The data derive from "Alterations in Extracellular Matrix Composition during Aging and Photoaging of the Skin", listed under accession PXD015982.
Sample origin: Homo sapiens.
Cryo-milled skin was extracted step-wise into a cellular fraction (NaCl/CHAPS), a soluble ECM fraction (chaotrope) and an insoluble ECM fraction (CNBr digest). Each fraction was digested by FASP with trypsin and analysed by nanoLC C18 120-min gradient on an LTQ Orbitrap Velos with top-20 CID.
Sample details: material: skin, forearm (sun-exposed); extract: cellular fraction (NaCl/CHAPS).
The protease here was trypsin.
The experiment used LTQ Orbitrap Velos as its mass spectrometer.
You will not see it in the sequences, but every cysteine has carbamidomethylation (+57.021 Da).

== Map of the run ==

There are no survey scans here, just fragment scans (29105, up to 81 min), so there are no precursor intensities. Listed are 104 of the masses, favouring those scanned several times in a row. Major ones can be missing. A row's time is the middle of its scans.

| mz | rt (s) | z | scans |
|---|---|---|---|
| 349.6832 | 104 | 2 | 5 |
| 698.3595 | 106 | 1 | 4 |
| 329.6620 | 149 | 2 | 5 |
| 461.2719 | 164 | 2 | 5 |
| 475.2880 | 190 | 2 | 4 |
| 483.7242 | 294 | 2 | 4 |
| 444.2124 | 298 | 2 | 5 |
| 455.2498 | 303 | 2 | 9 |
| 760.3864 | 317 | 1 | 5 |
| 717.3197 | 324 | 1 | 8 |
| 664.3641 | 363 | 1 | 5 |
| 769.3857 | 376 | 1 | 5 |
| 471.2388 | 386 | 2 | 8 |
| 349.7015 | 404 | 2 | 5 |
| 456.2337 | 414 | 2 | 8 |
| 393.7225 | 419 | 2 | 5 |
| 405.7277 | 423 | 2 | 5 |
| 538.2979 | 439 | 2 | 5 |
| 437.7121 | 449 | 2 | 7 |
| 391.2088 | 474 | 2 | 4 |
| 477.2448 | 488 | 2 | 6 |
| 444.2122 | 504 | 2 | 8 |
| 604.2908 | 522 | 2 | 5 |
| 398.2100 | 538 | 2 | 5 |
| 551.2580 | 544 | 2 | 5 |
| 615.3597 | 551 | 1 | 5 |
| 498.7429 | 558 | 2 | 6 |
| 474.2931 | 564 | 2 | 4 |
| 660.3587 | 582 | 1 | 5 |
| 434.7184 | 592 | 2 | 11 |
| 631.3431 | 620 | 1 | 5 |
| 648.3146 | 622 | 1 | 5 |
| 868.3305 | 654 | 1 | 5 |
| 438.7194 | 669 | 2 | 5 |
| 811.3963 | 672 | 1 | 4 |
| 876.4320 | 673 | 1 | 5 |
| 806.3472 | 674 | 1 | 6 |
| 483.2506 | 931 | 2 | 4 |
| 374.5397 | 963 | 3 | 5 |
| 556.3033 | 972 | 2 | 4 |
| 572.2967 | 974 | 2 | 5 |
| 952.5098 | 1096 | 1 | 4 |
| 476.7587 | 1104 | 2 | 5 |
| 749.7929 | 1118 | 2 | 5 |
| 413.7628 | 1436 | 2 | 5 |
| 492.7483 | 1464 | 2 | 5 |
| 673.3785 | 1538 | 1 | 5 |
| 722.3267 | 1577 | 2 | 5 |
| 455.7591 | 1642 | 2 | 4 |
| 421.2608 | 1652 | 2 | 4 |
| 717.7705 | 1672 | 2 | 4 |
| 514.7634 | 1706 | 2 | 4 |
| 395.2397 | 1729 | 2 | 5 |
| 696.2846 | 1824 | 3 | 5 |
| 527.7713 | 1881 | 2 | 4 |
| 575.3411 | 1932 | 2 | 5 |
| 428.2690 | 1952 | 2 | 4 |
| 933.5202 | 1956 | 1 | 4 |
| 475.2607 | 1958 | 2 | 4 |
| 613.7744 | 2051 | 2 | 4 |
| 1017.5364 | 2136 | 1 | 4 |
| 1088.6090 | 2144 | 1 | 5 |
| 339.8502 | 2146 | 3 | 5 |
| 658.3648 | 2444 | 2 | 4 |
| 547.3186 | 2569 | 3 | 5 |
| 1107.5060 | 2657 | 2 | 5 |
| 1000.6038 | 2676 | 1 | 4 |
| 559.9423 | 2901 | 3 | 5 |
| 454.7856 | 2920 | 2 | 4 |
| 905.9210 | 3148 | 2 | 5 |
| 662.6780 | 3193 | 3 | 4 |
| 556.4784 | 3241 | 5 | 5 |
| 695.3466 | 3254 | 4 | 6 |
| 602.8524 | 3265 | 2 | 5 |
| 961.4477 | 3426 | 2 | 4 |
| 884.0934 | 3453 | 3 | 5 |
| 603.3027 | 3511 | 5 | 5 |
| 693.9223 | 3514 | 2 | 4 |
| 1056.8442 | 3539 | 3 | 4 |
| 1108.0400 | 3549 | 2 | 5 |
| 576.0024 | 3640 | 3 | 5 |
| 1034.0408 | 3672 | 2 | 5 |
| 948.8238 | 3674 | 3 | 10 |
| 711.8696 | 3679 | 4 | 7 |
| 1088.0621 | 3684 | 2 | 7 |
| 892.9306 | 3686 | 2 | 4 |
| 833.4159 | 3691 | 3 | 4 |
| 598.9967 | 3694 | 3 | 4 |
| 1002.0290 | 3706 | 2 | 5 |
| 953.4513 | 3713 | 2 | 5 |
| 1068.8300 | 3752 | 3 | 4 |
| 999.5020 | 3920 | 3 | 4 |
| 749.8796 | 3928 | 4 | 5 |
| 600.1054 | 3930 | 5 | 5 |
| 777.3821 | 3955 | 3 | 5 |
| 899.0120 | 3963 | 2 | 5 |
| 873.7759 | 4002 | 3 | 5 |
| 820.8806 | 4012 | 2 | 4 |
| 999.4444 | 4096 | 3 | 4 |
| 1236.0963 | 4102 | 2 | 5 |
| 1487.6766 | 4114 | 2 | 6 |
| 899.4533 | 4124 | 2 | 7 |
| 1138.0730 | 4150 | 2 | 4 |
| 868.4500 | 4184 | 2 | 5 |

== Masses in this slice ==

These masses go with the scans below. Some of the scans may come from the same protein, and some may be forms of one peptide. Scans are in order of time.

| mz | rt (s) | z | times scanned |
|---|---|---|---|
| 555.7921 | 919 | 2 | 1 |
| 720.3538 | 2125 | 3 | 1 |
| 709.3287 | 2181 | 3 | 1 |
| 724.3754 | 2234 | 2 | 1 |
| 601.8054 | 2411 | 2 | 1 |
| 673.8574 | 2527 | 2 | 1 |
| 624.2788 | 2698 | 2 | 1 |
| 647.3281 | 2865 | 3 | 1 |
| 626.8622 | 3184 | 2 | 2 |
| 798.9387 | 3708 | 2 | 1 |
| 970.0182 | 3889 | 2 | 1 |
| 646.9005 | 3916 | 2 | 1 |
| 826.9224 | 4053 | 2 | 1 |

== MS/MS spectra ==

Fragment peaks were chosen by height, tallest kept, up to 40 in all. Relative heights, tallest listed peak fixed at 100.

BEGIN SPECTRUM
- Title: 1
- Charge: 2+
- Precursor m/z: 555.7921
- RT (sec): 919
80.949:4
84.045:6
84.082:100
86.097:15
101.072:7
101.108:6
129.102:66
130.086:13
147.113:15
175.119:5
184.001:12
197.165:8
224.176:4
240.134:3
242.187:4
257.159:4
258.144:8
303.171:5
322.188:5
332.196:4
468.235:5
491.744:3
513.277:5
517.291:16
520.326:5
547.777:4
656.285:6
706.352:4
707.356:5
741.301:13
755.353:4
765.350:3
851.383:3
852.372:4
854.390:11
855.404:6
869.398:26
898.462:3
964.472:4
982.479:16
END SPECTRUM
Plausible peptides:
1) KLNVTEQEK plus a sodium ion in place of a proton (+21.982 Da), site not determined [90%]
Source protein: Alpha-enolase (ENO1, P06733)
Assignments: imm E-H2O = 84.045, imm K-NH3 = 84.082, imm L/I = 86.097, imm Q = 101.072, a1+ = 101.108, y1-H2O+ = 129.102, y1-NH3+ = 130.086, y1+ = 147.113, b2-H2O+ = 224.176, b2+ = 242.187, y8++ = 491.744, y5+ = 656.285, y6+ = 755.353, y7-H2O+ = 851.383, y7-NH3+ = 852.372, y7+ = 869.398, b8+ = 964.472, y8+ = 982.479

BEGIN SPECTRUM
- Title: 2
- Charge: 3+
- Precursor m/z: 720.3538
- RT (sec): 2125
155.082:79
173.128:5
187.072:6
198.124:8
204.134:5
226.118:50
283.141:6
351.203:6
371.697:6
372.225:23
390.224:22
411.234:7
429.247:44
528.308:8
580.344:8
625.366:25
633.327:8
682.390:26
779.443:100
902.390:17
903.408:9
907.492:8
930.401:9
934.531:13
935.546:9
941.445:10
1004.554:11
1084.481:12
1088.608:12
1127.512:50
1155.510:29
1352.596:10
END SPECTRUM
Plausible peptides:
1) ENGSPGAPGAPGHPGPPGPVGPAGK [90%]
Source protein: Collagen alpha-1(III) chain (COL3A1, P02461)
Assignments: y2+ = 204.134, int(PGA) = 226.118, int(GAPG) = 283.141, int(PGPV) = 351.203, y4+ = 372.225, y9++ = 390.224, y5+ = 429.247, y6+ = 528.308, y7+ = 625.366, y8+ = 682.390, y9+ = 779.443

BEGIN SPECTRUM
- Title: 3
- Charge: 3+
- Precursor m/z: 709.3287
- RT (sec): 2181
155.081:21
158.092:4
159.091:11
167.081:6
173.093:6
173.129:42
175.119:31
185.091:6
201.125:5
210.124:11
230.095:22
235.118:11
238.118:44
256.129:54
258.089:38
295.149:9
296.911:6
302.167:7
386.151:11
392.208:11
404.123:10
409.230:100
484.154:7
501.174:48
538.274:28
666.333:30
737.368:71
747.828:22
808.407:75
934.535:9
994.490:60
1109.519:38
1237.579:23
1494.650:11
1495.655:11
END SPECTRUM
Plausible peptides:
1) ATTVTGTPCQDWAAQEPHR [99%]
Source protein: Plasminogen (PLG, P00747)
Assignments: b2-H2O+ = 155.081, y1-NH3+ = 158.092, imm W = 159.091, b2+ = 173.093, int(TV-CO) = 173.129, y1+ = 175.119, int(TV) = 201.125, int(PC-CO) = 230.095, int(PH) = 235.118, b3-H2O+ = 256.129, int(PC) = 258.089, y2-NH3+ = 295.149, int(PCQ) = 386.151, y3-NH3+ = 392.208, int(CQD) = 404.123, y3+ = 409.230, int(PCQD) = 501.174, y4+ = 538.274, y5+ = 666.333, y6+ = 737.368, y12++ = 747.828, y7+ = 808.407, y8+ = 994.490, y9+ = 1109.519, y10+ = 1237.579, y12+ = 1494.650, y12+ M+1 = 1495.655

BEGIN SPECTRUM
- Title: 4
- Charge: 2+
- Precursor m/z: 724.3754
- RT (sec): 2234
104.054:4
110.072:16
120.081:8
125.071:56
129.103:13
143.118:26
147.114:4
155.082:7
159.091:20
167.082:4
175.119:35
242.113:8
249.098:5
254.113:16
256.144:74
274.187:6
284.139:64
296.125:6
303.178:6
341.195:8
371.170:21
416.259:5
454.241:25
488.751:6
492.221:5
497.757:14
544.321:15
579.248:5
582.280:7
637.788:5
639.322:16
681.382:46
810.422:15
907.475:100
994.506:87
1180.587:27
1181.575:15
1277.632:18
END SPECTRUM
Plausible peptides:
1) AVPWSPEHQLQR [99%]
Source protein: Amine oxidase [copper-containing] 3 (AOC3, Q16853)
Assignments: imm H = 110.072, a2+ = 143.118, imm W = 159.091, y1+ = 175.119, int(PW-CO) = 256.144, int(PW) = 284.139, y2+ = 303.178, int(PWS) = 371.170, y3+ = 416.259, b4+ = 454.241, y8-H2O++ = 488.751, int(PEHQ) = 492.221, y8++ = 497.757, y4+ = 544.321, y9-NH3++ = 582.280, y10++ = 639.322, y5+ = 681.382, y6+ = 810.422, y7+ = 907.475, y8+ = 994.506, y9+ = 1180.587, y10+ = 1277.632

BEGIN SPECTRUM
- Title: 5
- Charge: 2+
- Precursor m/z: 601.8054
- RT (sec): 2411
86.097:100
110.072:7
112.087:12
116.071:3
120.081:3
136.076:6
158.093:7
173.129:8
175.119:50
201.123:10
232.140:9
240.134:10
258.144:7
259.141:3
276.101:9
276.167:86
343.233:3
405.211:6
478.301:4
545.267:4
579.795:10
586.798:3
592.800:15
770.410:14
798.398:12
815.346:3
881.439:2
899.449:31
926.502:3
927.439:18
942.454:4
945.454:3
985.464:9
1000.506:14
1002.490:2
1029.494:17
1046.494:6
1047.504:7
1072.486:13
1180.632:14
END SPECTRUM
Plausible peptides:
1) ISGLIYEETR, carrying a sodium ion in place of a proton (+21.982 Da) at an undetermined site [90%]
Source protein: Histone H4 (H4C1, P62805)
Assignments: imm L/I = 86.097, imm R-NH3 = 112.087, imm Y = 136.076, y1-NH3+ = 158.093, a2+ = 173.129, y1+ = 175.119, b2+ = 201.123, b3-H2O+ = 240.134, b3+ = 258.144, y2-NH3+ = 259.141, y2+ = 276.167, y3+ = 405.211, y9++ = 545.267, prec-H2O++ = 592.800, a7+ = 770.410, b7+ = 798.398, y6-NH3+ = 815.346, a8+ = 899.449, b8+ = 927.439, y7+ = 945.454, y8-NH3+ = 985.464, y8+ = 1002.490, y9-NH3+ = 1072.486

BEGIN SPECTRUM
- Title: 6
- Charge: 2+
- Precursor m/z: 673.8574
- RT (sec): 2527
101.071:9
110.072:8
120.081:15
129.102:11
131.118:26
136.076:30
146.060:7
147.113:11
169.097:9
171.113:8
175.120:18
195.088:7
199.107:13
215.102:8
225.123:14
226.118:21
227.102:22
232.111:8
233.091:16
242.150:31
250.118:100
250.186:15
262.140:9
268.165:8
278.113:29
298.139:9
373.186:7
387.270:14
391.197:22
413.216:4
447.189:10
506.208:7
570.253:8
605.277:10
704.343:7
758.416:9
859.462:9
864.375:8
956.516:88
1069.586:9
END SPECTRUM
Plausible peptides:
1) NYIPTQQDVLR [99%]
Source protein: Guanine nucleotide-binding protein G(i) subunit alpha-1 (GNAI1, P63096) (or a close relative)
Assignments: imm Q = 101.071, imm Y = 136.076, int(PT-CO) = 171.113, y1+ = 175.120, int(PT) = 199.107, int(DV) = 215.102, a2+ = 250.118, b2+ = 278.113, b3-H2O+ = 373.186, y3+ = 387.270, b3+ = 391.197, int(PTQQD) = 570.253, y6+ = 758.416, y7+ = 859.462, y8+ = 956.516

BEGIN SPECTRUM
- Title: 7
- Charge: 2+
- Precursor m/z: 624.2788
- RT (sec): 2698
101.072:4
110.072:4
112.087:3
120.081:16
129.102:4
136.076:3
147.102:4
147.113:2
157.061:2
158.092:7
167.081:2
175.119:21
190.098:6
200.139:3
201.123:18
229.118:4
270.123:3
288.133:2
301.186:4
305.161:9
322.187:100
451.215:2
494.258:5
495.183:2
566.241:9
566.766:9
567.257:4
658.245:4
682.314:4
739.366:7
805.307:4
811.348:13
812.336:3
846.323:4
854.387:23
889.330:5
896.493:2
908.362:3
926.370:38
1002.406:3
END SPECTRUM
Plausible peptides:
1) DIISDTSGDFR with a sodium ion in place of a proton (+21.982 Da); the site is not settled [90%]
Source protein: Annexin A2 (ANXA2, P07355) (or a close relative)
Assignments: imm R-NH3 = 112.087, imm F = 120.081, y1-NH3+ = 158.092, y1+ = 175.119, a2+ = 201.123, b2+ = 229.118, y2-NH3+ = 305.161, y2+ = 322.187, int(IISD[Cation:Na]) = 451.215, b5+ = 566.241, y10++ = 566.766, y6+ = 682.314, b8+ = 811.348, y8-NH3+ = 889.330, b9-H2O+ = 908.362, b9+ = 926.370, y9-NH3+ = 1002.406

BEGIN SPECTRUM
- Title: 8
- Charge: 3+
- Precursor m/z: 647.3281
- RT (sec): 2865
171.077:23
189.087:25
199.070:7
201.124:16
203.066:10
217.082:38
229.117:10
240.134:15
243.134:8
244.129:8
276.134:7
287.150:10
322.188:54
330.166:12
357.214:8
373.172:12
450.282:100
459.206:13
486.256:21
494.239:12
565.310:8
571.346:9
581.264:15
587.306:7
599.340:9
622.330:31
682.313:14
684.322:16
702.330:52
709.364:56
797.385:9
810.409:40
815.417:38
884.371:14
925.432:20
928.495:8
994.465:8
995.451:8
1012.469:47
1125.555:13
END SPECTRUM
Plausible peptides:
1) TDLEKDIISDTSGDFRK [99%]
Source protein: Annexin A2 (ANXA2, P07355) (or a close relative)
Assignments: a2+ = 189.087, b2-H2O+ = 199.070, int(IS) = 201.124, int(SD) = 203.066, b2+ = 217.082, int(DL) = 229.117, int(LE) = 243.134, int(KD) = 244.129, b3+ = 330.166, int(KDI) = 357.214, int(EKD) = 373.172, y3+ = 450.282, b4+ = 459.206, int(DLEK) = 486.256, y4+ = 565.310, b5+ = 587.306, y5+ = 622.330, b6-H2O+ = 684.322, b6+ = 702.330, y6+ = 709.364, y14-NH3++ = 797.385, y7+ = 810.409, b7+ = 815.417, y8+ = 925.432, b8+ = 928.495, y9-H2O+ = 994.465, y9-NH3+ = 995.451, y9+ = 1012.469, y10+ = 1125.555

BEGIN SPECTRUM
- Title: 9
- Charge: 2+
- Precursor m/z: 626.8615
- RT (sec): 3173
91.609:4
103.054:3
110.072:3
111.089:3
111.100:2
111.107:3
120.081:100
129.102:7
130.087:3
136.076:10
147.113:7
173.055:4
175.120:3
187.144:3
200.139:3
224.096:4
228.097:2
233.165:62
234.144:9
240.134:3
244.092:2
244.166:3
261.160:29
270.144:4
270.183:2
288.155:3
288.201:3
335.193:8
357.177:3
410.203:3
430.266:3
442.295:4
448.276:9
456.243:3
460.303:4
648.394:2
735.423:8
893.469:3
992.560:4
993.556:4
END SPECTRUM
Plausible peptides:
1) FLASVSTVLTSK [99%]
Source protein: Hemoglobin subunit alpha (HBA1, P69905) (or a close relative)
Assignments: imm F = 120.081, y1-H2O+ = 129.102, y1-NH3+ = 130.087, y1+ = 147.113, a2+ = 233.165, y2+ = 234.144, b2+ = 261.160, int(VST-H2O) = 270.144, int(VST) = 288.155, y3+ = 335.193, y4-H2O+ = 430.266, y4+ = 448.276, y6+ = 648.394, y7+ = 735.423, y10+ = 992.560, y10+ M+1 = 993.556

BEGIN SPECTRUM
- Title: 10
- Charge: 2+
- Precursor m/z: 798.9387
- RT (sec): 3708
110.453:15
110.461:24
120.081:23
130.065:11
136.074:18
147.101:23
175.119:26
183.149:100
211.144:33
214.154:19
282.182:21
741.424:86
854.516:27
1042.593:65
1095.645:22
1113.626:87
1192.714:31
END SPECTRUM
Plausible peptides:
1) WSPIASTLPELVQR [90%]
Source protein: Dynactin subunit 2 (DCTN2, Q13561)
Assignments: y1+ = 175.119, int(PI-CO) = 183.149, int(PI) = 211.144, int(PIA) = 282.182, y6+ = 741.424, y7+ = 854.516, y9+ = 1042.593, y10+ = 1113.626

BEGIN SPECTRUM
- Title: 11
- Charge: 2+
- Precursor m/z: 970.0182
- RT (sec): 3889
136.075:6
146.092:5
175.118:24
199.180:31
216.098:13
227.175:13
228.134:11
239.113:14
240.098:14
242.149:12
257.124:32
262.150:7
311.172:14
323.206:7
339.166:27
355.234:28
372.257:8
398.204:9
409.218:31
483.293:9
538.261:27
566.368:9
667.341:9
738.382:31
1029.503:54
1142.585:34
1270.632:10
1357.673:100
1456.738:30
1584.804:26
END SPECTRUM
Plausible peptides:
1) LLQQVSQIYQSIEFSR [99%]
Source protein: Eukaryotic translation initiation factor 3 subunit A (EIF3A, Q14152)
Assignments: imm Y = 136.075, y1+ = 175.118, a2+ = 199.180, int(SQ) = 216.098, b2+ = 227.175, int(QV) = 228.134, int(LQ) = 242.149, int(QQ) = 257.124, y2+ = 262.150, b3+ = 355.234, y3+ = 409.218, b4+ = 483.293, y4+ = 538.261, y6+ = 738.382, y8+ = 1029.503, y9+ = 1142.585, y10+ = 1270.632, y11+ = 1357.673, y12+ = 1456.738, y13+ = 1584.804

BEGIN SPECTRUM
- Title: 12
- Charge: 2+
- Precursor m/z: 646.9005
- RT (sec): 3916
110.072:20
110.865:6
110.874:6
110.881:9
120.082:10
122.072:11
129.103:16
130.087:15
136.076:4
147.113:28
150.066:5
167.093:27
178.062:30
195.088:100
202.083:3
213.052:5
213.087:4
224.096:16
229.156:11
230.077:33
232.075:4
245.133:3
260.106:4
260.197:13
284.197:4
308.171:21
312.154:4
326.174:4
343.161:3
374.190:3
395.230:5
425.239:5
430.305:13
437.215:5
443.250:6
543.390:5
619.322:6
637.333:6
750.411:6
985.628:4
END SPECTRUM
Plausible peptides:
1) GHLETVILGLLK [99%]
Source protein: Annexin A2 (ANXA2, P07355) (or a close relative)
Assignments: imm H = 110.072, y1-H2O+ = 129.103, y1-NH3+ = 130.087, y1+ = 147.113, a2+ = 167.093, b2+ = 195.088, y2+ = 260.197, int(ILG) = 284.197, b3+ = 308.171, y4+ = 430.305, b4+ = 437.215, int(LETV) = 443.250, y5+ = 543.390, b6-H2O+ = 619.322, b6+ = 637.333, b7+ = 750.411, y9+ = 985.628

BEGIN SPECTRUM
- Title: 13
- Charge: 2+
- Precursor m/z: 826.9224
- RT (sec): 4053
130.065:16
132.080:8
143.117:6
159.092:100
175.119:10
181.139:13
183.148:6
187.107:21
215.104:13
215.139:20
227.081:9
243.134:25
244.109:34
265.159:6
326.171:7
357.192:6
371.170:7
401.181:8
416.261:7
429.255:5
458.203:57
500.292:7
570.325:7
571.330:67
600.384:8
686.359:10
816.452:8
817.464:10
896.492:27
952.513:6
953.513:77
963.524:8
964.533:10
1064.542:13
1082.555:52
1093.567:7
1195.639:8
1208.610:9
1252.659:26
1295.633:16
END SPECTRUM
Plausible peptides:
1) DVWGIEGPIDAAFTR[Label:13C(6)] [99%]
Source protein: Vitronectin (VTN, P04004)
Assignments: imm W = 159.092, y1+ = 181.139, a2+ = 187.107, b2+ = 215.104, int(IE-CO) = 215.139, int(IE) = 243.134, int(WG) = 244.109, y2-NH3+ = 265.159, int(PID) = 326.171, int(WGI) = 357.192, b3+ = 401.181, y3+ = 429.255, b4+ = 458.203, y4+ = 500.292, y5+ = 571.330, y6+ = 686.359, y8+ = 896.492, y9+ = 953.513, y10-H2O+ = 1064.542, y10+ = 1082.555, y11+ = 1195.639, y12+ = 1252.659

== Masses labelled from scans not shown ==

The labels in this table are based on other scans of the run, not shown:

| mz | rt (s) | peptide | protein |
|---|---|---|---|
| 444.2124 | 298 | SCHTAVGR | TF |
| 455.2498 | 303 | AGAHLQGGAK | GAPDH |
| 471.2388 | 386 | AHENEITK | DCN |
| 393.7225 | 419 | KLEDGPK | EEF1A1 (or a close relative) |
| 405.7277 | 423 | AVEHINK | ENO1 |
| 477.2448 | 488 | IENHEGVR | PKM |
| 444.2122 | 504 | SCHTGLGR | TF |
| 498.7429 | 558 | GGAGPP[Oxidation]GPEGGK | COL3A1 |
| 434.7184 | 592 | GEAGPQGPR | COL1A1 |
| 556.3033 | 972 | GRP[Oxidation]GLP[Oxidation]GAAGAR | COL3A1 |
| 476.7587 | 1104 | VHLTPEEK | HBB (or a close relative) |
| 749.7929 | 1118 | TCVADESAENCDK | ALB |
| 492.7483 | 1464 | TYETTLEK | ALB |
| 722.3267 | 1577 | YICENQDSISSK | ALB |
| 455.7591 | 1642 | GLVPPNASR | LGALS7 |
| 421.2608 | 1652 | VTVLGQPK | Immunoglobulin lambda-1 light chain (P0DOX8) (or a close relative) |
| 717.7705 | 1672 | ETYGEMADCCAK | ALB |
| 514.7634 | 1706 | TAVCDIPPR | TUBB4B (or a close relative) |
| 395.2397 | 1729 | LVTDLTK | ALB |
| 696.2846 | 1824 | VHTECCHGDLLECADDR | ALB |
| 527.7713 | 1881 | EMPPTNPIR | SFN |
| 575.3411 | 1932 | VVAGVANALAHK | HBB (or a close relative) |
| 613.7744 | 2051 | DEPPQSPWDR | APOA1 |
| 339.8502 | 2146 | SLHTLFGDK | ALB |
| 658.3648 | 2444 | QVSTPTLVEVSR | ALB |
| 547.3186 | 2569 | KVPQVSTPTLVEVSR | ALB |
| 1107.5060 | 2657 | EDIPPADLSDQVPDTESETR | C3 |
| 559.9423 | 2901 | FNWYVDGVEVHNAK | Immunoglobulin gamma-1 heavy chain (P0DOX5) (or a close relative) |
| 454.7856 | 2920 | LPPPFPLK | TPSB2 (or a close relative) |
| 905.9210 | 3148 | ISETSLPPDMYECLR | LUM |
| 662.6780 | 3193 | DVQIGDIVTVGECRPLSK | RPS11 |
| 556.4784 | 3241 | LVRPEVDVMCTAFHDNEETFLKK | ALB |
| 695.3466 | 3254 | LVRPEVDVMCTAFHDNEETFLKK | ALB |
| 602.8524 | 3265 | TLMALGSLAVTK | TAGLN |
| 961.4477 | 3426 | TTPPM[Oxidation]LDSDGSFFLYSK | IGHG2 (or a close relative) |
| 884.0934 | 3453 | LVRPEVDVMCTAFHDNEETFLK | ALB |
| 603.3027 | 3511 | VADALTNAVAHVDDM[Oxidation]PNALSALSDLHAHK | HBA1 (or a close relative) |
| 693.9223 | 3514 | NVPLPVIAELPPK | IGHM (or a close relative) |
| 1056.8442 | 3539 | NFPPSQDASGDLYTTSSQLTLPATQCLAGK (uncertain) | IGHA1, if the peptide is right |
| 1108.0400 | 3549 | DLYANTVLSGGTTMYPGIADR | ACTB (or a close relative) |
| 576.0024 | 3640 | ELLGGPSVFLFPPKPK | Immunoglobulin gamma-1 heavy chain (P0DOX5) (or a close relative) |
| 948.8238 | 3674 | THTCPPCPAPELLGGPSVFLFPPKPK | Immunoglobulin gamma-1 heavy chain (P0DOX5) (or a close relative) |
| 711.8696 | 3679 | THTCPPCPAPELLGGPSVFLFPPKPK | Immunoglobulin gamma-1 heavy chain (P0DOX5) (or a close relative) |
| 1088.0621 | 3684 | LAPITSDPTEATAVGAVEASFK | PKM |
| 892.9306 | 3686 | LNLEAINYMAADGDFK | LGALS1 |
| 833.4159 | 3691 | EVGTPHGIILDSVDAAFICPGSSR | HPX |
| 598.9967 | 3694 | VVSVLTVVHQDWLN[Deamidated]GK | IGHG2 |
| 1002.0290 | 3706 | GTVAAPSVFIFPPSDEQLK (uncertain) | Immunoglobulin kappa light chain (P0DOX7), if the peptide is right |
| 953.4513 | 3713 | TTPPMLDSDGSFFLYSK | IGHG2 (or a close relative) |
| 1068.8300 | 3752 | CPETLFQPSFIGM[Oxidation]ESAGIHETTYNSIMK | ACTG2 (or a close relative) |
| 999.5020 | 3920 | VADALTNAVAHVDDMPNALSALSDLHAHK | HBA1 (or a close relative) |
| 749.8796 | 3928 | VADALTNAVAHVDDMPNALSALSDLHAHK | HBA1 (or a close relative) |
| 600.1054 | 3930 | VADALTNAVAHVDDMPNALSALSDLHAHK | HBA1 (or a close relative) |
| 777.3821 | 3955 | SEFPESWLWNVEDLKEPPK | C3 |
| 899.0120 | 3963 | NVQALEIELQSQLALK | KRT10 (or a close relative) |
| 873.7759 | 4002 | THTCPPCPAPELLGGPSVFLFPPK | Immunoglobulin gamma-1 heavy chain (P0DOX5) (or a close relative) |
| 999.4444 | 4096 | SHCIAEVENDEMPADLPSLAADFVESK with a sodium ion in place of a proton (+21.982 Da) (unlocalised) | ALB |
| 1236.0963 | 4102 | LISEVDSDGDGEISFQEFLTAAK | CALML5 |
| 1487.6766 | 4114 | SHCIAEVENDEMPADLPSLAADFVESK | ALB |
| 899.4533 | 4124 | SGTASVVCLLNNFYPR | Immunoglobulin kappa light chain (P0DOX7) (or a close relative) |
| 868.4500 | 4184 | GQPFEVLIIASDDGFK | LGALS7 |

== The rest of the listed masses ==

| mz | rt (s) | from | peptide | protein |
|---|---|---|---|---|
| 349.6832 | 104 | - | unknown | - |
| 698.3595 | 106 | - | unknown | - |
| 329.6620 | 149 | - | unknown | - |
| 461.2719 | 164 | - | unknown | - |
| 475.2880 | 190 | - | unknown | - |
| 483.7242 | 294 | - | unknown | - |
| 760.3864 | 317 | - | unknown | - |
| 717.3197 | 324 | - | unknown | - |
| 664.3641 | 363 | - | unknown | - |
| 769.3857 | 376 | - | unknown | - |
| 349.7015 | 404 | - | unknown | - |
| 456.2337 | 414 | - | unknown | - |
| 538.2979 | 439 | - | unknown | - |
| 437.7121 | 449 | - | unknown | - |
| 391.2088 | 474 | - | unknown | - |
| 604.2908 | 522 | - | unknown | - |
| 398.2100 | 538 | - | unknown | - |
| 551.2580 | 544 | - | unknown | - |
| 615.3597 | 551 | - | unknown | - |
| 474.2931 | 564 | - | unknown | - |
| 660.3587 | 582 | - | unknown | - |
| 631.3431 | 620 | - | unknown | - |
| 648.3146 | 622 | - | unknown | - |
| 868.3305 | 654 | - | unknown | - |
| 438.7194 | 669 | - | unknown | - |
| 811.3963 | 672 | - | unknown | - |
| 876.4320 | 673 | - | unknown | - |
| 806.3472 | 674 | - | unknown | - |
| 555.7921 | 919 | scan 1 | KLNVTEQEK plus a sodium ion in place of a proton (+21.982 Da), site not determined | ENO1 |
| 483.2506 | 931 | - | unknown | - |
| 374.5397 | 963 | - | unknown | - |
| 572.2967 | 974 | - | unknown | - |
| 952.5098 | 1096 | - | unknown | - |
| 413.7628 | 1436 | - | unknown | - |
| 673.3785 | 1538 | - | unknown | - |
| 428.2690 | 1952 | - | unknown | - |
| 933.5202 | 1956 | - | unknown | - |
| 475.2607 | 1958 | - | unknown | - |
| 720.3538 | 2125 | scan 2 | ENGSPGAPGAPGHPGPPGPVGPAGK | COL3A1 |
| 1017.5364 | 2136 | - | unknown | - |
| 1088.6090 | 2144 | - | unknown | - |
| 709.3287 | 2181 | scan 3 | ATTVTGTPCQDWAAQEPHR | PLG |
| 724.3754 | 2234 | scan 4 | AVPWSPEHQLQR | AOC3 |
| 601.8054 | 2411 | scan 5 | ISGLIYEETR, carrying a sodium ion in place of a proton (+21.982 Da) at an undetermined site | H4C1 |
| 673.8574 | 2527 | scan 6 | NYIPTQQDVLR | GNAI1 (or a close relative) |
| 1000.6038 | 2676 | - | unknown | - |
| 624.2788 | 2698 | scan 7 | DIISDTSGDFR, carrying a sodium ion in place of a proton (+21.982 Da) at an undetermined site | ANXA2 (or a close relative) |
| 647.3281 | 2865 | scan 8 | TDLEKDIISDTSGDFRK | ANXA2 (or a close relative) |
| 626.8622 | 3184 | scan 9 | FLASVSTVLTSK | HBA1 (or a close relative) |
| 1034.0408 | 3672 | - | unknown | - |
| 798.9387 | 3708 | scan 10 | WSPIASTLPELVQR | DCTN2 |
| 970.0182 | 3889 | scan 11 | LLQQVSQIYQSIEFSR | EIF3A |
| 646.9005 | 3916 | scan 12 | GHLETVILGLLK | ANXA2 (or a close relative) |
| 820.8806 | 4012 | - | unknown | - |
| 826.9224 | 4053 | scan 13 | DVWGIEGPIDAAFTR[Label:13C(6)] | VTN |
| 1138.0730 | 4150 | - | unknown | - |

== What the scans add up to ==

- Scans 7, 8 and 12: 3 peptides of Annexin A2 (ANXA2, P07355). These scans cover residues 93-104 and 153-169 of its 339 residues. Each could also come from a close relative.